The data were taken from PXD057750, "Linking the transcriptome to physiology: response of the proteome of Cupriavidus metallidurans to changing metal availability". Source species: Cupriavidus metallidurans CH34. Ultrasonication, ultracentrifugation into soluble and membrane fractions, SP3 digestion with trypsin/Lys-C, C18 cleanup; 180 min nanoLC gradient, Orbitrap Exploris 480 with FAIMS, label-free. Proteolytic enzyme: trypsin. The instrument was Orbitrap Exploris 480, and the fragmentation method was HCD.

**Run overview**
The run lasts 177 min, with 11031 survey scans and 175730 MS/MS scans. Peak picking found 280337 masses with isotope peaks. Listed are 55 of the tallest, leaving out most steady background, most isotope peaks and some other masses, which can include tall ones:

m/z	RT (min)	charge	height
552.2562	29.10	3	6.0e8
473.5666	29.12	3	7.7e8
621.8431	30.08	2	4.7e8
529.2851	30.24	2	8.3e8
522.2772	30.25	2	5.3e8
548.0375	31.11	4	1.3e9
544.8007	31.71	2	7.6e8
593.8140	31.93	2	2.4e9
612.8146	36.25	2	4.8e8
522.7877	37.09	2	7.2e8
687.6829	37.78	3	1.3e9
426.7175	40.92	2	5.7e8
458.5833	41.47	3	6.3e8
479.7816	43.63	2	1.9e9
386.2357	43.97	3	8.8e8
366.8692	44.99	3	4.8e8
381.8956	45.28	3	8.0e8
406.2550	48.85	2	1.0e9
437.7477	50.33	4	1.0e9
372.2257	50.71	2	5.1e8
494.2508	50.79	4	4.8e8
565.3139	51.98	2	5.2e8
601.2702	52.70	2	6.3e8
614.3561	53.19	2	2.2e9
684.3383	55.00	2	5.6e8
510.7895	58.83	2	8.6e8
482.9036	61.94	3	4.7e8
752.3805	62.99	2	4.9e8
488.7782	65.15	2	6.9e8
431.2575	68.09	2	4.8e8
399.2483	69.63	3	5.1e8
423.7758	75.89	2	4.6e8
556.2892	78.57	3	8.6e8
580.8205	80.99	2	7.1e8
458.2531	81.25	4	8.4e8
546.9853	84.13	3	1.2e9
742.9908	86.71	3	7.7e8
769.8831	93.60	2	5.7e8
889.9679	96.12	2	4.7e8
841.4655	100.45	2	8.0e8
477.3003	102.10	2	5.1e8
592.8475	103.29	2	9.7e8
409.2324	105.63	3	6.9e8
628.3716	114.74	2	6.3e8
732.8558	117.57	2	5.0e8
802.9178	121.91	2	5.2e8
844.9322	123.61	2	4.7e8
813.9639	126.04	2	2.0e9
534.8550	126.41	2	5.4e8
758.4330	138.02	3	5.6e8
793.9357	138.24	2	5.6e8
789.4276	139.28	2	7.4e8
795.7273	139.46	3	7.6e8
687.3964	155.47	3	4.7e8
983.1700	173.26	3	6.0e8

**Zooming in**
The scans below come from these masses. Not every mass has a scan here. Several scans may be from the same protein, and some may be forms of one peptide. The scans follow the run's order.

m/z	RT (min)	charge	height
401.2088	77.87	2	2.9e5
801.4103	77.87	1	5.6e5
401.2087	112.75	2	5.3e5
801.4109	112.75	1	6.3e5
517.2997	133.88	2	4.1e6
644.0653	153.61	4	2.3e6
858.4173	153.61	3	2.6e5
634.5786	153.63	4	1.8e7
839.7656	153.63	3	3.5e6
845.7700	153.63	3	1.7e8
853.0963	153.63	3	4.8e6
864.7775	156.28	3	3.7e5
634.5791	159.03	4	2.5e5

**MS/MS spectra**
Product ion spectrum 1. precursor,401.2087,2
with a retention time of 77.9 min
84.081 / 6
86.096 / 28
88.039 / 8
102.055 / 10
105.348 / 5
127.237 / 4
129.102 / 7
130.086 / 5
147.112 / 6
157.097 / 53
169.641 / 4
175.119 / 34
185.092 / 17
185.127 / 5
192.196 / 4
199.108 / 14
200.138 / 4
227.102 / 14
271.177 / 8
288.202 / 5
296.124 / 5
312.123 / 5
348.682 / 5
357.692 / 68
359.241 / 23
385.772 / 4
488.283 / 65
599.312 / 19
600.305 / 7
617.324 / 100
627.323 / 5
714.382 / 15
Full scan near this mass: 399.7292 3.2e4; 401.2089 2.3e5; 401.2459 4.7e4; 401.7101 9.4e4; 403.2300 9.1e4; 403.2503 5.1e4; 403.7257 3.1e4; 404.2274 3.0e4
Identified fragments:
- y1, 175.119
- y2, 288.202
- y3, 359.241
- y4, 488.283
- y5, 617.324
- y6, 714.382
- y6(2+), 357.692
- b2, 185.092
- y2-NH3, 271.177
- y5-H2O, 599.312
- y5-NH3, 600.305
- y6-H2O(2+), 348.682
- b3-H2O, 296.124
- a2, 157.097
- internal AI, 185.127
- internal PE-CO, 199.108
- internal PE, 227.102
- imm L/I, 86.096
- imm E, 102.055
Candidate sequences:
1. SPEEAIR	99%

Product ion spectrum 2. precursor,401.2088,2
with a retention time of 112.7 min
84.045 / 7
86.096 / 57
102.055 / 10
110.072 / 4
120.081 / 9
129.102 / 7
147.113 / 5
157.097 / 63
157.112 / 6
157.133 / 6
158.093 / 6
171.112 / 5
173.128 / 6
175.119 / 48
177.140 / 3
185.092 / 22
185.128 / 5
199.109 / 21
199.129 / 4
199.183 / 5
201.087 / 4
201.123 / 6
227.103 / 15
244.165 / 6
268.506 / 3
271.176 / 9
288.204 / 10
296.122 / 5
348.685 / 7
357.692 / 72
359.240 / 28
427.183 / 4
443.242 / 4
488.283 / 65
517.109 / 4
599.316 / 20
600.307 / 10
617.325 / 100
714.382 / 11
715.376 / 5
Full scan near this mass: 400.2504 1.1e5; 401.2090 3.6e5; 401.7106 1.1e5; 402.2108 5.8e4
Same precursor as scan 1, but 35 min later. Recurring here: scan 1's b2, y1, y2, y3, y4, y5, y6 and y6(2+).
Identified fragments:
- y1, 175.119
- y2, 288.204
- y3, 359.240
- y4, 488.283
- y5, 617.325
- y6, 714.382
- y6(2+), 357.692
- b2, 185.092
- y1-NH3, 158.093
- y2-NH3, 271.176
- y5-H2O, 599.316
- y6-H2O(2+), 348.685
- b3-H2O, 296.122
- a2, 157.097
- internal AI-CO, 157.133
- internal AI, 185.128
- internal PE-CO, 199.109
- internal EA, 201.087
- internal PE, 227.103
- internal PEEA, 427.183
- imm E-H2O, 84.045
- imm L/I, 86.096
- imm E, 102.055
Candidate sequences:
1. SPEEAIR	99%

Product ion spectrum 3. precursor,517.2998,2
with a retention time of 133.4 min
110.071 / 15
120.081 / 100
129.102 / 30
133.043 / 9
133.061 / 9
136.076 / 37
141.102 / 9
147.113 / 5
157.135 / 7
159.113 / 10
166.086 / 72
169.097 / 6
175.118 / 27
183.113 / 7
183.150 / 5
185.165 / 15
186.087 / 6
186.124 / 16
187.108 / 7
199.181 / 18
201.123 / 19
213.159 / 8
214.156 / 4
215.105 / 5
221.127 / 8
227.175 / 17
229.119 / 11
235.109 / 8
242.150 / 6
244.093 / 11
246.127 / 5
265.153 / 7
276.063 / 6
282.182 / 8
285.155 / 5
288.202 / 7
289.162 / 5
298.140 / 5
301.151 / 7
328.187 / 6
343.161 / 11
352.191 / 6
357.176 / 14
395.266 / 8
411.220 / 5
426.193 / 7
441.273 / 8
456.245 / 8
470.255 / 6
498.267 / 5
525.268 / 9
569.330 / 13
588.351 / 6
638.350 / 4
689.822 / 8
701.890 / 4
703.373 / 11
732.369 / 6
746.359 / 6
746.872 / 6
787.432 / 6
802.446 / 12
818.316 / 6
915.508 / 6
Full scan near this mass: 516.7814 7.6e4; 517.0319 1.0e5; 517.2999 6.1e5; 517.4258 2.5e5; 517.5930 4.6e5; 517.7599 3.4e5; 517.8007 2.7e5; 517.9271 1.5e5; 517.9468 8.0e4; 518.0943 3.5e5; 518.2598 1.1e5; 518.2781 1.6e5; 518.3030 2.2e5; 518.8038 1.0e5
Identified fragments:
- y1, 166.086
- y2, 265.153
- y3, 352.191
- b2, 227.175
- b4, 441.273
- b5, 569.330
- a2, 199.181
- internal LVD, 328.187
- internal VDQ, 343.161
- internal DQL, 357.176
- internal LVDQ, 456.245
- imm F, 120.081
Candidate sequences:
1. ILVDQLSVF	99%

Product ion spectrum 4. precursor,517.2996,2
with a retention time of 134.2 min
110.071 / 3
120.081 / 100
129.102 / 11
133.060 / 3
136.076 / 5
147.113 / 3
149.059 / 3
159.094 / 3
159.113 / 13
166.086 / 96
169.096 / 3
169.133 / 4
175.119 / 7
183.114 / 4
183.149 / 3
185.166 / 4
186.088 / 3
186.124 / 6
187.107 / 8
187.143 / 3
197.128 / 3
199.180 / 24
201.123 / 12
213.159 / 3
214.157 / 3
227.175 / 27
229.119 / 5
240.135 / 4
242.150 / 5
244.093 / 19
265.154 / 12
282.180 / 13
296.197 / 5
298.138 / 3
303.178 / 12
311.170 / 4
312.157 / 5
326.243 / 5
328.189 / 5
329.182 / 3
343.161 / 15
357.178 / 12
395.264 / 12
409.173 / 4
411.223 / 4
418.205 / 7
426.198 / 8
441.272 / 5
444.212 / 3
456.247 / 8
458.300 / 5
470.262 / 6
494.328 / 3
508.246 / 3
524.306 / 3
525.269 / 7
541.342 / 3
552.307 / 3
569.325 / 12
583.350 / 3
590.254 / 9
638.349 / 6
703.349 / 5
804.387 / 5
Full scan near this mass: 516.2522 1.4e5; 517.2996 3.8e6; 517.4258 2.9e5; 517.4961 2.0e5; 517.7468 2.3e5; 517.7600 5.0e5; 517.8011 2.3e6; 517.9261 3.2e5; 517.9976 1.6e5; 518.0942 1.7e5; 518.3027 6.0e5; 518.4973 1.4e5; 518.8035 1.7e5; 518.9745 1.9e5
The same precursor as scan 3. The peaks in common include scan 3's b2, b4, b5, y1 and y2.
Identified fragments:
- y1, 166.086
- y2, 265.154
- b2, 227.175
- b3, 326.243
- b4, 441.272
- b5, 569.325
- b5-NH3, 552.307
- a2, 199.180
- internal SV-CO, 159.113
- internal SV-H2O, 169.096
- internal LS-H2O, 183.114
- internal LV-CO, 185.166
- internal SV, 187.107
- internal LS, 201.123
- internal LV, 213.159
- internal QL-CO, 214.157
- internal QL, 242.150
- internal DQ, 244.093
- internal QLS-H2O, 311.170
- internal QLS, 329.182
- internal VDQ, 343.161
- internal DQL, 357.178
- internal DQLS, 444.212
- internal LVDQ, 456.247
- imm F, 120.081
Candidate sequences:
1. ILVDQLSVF	99%

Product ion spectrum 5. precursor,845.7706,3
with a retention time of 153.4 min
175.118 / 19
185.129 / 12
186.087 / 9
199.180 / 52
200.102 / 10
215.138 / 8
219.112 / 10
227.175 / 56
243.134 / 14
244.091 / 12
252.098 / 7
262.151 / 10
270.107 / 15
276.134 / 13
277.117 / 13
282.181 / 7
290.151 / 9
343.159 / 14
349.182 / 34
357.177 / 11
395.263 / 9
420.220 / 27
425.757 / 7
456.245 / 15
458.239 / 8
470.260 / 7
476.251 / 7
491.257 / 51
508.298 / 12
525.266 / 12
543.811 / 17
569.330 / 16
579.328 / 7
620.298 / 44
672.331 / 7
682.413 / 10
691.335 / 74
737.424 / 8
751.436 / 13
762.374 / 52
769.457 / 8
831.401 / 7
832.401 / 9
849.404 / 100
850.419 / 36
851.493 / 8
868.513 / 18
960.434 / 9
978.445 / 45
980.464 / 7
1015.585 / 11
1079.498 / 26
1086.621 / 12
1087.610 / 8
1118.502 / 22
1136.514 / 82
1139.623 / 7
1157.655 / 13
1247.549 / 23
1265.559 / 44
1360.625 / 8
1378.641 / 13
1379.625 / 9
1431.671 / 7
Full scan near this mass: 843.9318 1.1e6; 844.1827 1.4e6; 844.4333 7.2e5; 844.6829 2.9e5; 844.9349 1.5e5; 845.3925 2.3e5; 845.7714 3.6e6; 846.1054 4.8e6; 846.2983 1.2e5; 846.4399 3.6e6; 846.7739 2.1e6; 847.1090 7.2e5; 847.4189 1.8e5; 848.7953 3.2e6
Identified fragments:
- y1, 175.118
- y2, 262.151
- y3, 349.182
- y4, 420.220
- y5, 491.257
- y6, 620.298
- y7, 691.335
- y8, 762.374
- y9, 849.404
- y10, 978.445
- y11, 1079.498
- y12, 1136.514
- y13, 1265.559
- y14, 1378.641
- b2, 227.175
- b5, 569.330
- b6, 682.413
- b8, 868.513
- b9, 1015.585
- b10, 1086.621
- b11, 1157.655
- y9-H2O, 831.401
- y10-H2O, 960.434
- y12-H2O, 1118.502
- y13-H2O, 1247.549
- y14-H2O, 1360.625
- y15-H2O, 1431.671
- b7-H2O, 751.436
- b8-NH3, 851.493
- a2, 199.180
- internal AL, 185.129
- internal LE-CO, 215.138
- internal FA, 219.112
- internal LE, 243.134
- internal DQ, 244.091
- internal FAA, 290.151
- internal VDQ, 343.159
- internal DQL, 357.177
- internal LVDQ, 456.245
Candidate sequences:
1. ILVDQLSVFAALEGTESAAEAASSR	99%

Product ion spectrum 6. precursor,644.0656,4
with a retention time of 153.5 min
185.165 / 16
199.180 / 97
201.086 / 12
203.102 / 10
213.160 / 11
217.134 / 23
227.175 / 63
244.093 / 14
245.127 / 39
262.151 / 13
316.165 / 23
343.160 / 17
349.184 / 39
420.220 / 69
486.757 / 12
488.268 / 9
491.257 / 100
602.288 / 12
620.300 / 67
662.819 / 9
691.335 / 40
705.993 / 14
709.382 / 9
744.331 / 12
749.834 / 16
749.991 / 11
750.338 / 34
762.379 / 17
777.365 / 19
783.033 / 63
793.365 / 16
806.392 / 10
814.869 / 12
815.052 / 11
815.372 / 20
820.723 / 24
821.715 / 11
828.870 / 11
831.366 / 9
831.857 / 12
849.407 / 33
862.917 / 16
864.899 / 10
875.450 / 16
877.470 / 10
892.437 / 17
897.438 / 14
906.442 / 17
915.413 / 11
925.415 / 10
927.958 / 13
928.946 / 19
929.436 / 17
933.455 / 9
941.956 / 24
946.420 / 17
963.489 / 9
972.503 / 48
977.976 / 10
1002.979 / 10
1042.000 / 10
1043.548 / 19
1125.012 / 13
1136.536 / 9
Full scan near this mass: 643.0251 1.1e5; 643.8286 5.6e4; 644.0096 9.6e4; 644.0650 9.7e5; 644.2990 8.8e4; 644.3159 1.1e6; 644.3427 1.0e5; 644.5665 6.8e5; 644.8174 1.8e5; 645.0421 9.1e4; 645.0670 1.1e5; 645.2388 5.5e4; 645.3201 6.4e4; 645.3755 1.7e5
Compared with scan 5, this peptide measures about 37.94 Da heavier. Shared peaks include scan 5's y2, y3, y4, y5, y6, y7, y8 and y9.
Identified fragments:
- y2, 262.151
- y3, 349.184
- y4, 420.220
- y5, 491.257
- y6, 620.300
- y7, 691.335
- y8, 762.379
- y9, 849.407
- y19(2+), 946.420
- b2, 227.175
- y2-NH3, 245.127
- y6-H2O, 602.288
- a2, 199.180
- internal LV-CO, 185.165
- internal AE, 201.086
- internal LV, 213.160
- internal DQ, 244.093
- internal VDQ, 343.160
Candidate sequences:
1. ILVDQLSVFAALEGTESAAEAASSR with a calcium ion in place of two protons (+37.947 Da); the site is not settled	90%

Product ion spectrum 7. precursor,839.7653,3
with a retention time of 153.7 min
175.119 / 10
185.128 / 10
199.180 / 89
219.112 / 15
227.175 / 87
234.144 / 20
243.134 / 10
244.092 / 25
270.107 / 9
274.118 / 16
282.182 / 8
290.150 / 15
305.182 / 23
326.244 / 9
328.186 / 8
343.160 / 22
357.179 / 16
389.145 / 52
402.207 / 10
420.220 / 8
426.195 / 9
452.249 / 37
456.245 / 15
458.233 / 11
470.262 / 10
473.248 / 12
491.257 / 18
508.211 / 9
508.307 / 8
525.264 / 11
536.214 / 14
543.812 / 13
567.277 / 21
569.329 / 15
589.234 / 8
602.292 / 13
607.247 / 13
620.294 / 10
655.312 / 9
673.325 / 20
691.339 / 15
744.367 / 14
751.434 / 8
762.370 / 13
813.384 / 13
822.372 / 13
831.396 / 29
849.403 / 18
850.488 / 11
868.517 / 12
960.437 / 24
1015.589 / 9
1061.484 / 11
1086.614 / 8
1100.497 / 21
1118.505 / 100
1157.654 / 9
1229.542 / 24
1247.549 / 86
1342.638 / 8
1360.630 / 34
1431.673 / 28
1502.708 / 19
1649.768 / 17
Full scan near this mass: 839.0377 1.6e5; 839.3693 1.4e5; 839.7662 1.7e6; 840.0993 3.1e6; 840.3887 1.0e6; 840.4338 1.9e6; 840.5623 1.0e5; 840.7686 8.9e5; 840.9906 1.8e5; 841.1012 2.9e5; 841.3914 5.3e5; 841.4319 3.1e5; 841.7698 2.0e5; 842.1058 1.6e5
Identified fragments: -
Candidate sequences: none found

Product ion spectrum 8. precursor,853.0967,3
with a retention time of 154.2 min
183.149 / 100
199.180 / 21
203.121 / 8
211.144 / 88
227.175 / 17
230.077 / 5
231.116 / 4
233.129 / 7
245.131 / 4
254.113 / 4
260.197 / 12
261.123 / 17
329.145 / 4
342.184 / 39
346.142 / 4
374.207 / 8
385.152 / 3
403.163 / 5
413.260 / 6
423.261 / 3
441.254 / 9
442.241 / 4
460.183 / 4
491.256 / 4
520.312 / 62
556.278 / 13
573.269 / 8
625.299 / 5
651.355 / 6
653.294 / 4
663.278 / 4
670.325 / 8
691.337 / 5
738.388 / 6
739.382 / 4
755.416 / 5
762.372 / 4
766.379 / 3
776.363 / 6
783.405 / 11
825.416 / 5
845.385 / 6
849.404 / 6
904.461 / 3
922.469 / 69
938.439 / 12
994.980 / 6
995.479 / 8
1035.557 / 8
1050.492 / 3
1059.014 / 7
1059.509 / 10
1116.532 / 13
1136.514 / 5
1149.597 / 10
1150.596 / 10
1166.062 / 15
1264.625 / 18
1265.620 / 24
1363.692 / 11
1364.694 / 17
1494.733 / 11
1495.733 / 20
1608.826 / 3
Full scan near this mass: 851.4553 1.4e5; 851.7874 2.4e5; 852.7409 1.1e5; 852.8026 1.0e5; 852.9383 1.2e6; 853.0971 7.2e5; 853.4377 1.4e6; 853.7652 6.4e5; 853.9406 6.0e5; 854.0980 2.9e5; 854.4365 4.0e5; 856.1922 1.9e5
Identified fragments:
- y5, 491.256
- y7, 691.337
- y8, 762.372
- y9, 849.404
- y12, 1136.514
- y17(2+), 845.385
- y19(2+), 938.439
- y20(2+), 994.980
- y21(2+), 1059.014
- y22(2+), 1116.532
- y23(2+), 1166.062
- b2, 227.175
- y21-NH3(2+), 1050.492
- b4-H2O, 423.261
- a2, 199.180
- y20(2+)+i, 995.479
- y21(2+)+i, 1059.509
Candidate sequences:
1. ILVDQLSVFAALEGTESAAEAASSR with a sodium ion in place of a proton (+21.982 Da) (unlocalised)	40%

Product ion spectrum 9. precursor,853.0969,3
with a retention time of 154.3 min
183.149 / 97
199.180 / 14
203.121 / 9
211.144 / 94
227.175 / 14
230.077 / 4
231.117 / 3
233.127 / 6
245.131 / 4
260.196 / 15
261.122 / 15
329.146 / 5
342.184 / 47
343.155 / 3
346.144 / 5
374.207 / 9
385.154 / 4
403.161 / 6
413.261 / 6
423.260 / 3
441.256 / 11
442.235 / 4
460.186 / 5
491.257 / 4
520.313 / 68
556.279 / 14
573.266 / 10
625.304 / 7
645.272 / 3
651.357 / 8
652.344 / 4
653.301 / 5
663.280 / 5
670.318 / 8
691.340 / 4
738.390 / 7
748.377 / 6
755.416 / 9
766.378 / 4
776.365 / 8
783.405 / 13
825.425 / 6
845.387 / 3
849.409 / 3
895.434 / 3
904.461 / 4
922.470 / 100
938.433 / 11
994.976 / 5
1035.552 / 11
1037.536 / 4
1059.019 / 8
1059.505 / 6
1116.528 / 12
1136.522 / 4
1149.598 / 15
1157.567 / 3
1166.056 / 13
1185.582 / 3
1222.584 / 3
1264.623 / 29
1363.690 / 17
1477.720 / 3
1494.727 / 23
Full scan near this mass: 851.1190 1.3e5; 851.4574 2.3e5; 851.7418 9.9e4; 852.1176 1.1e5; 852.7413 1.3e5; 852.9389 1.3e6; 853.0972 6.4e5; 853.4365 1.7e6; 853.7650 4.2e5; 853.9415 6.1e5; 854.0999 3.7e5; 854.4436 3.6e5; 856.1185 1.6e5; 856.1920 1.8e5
Identified fragments:
- y5, 491.257
- y7, 691.340
- y9, 849.409
- y12, 1136.522
- y17(2+), 845.387
- y19(2+), 938.433
- y20(2+), 994.976
- y21(2+), 1059.019
- y22(2+), 1116.528
- y23(2+), 1166.056
- y24(2+), 1222.584
- b2, 227.175
- y23-NH3(2+), 1157.567
- b4-H2O, 423.260
- a2, 199.180
Candidate sequences:
1. ILVDQLSVFAALEGTESAAEAASSR, carrying a sodium ion in place of a proton (+21.982 Da) at an undetermined site	40%

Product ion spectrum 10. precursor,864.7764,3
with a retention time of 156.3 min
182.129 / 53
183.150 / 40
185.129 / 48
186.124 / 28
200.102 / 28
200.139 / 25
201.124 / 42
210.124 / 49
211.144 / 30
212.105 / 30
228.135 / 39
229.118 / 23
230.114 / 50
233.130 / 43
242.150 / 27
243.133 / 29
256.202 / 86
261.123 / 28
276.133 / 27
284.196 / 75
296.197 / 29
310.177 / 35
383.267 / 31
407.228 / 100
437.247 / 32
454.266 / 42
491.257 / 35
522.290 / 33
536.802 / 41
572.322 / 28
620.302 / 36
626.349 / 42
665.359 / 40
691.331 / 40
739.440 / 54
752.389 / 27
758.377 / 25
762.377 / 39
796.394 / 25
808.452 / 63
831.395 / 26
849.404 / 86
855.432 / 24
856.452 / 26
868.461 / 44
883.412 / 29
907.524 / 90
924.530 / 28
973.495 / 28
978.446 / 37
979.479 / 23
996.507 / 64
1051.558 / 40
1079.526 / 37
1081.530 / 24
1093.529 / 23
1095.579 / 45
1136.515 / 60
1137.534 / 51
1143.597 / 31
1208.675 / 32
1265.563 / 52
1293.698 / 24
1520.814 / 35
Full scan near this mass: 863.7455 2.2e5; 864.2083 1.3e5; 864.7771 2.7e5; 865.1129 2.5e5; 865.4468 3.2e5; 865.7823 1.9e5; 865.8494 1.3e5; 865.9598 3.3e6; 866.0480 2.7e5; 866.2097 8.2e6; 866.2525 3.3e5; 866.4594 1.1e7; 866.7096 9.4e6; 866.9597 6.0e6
Relative to scan 5, the neutral mass is about 57.02 Da heavier. Recurring here: that scan's y5, y6, y7, y8, y9, y10, y12 and y13. Shifted by that mass: scan 5's b2 to 284.196, b5 to 626.349, b6 to 739.440.
Identified fragments:
- y5, 491.257
- y6, 620.302
- y7, 691.331
- y8, 762.377
- y9, 849.404
- y10, 978.446
- y12, 1136.515
- y13, 1265.563
- b2, 284.196
- b3, 383.267
- b5, 626.349
- b6, 739.440
- y9-H2O, 831.395
- b7-H2O, 808.452
- b8-H2O, 907.524
- a2, 256.202
- internal SAA-H2O, 212.105
- internal SAA, 230.114
Candidate sequences:
1. (cam)-ILVDQLSVFAALEGTESAAEAASSR	65%

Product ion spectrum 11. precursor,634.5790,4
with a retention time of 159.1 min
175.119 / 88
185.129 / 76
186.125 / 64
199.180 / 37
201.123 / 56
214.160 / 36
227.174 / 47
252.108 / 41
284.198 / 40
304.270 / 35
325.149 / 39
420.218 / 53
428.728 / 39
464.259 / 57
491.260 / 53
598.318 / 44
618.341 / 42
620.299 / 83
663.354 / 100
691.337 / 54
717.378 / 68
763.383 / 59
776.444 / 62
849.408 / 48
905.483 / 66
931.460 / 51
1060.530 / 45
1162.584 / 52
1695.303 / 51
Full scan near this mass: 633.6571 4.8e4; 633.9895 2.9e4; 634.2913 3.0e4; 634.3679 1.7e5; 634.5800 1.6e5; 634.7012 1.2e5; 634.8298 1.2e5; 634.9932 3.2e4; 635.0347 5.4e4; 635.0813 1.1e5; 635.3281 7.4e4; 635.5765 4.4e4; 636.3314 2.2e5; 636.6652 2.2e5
The same neutral mass as scan 5, at another charge, but 6 min later. The peaks in common include scan 5's b2, y1, y4, y5, y6, y7 and y9.
Identified fragments:
- y1, 175.119
- y4, 420.218
- y5, 491.260
- y6, 620.299
- y7, 691.337
- y9, 849.408
- b2, 227.174
- a2, 199.180
Candidate sequences:
1. ILVDQLSVFAALEGTESAAEAASSR	90%

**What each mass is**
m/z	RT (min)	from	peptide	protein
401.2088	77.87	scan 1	SPEEAIR	rpoA
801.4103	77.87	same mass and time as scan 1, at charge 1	SPEEAIR	rpoA
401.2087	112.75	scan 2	SPEEAIR	rpoA
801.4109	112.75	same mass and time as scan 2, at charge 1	SPEEAIR	rpoA
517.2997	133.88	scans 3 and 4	ILVDQLSVF	rpoA
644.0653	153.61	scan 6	ILVDQLSVFAALEGTESAAEAASSR plus a calcium ion in place of two protons (+37.947 Da), site not determined	rpoA
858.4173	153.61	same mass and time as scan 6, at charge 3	ILVDQLSVFAALEGTESAAEAASSR with a calcium ion in place of two protons (+37.947 Da) (unlocalised)	rpoA
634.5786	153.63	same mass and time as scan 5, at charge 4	ILVDQLSVFAALEGTESAAEAASSR	rpoA
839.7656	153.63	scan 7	unknown	-
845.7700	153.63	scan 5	ILVDQLSVFAALEGTESAAEAASSR	rpoA
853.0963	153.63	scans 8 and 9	ILVDQLSVFAALEGTESAAEAASSR plus a sodium ion in place of a proton (+21.982 Da), site not determined (only a guess)	rpoA, if the peptide is right
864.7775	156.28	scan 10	(cam)-ILVDQLSVFAALEGTESAAEAASSR (uncertain)	rpoA, if the peptide is right
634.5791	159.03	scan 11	ILVDQLSVFAALEGTESAAEAASSR	rpoA

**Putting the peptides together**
- Scans 1, 2, 3, 4, 5, 6 and 11: 3 peptides of DNA-directed RNA polymerase subunit alpha (rpoA, Q1LI63). These scans cover residues 208-214 and 219-243 of its 326 residues. Scans 8, 9 and 10 may belong here too.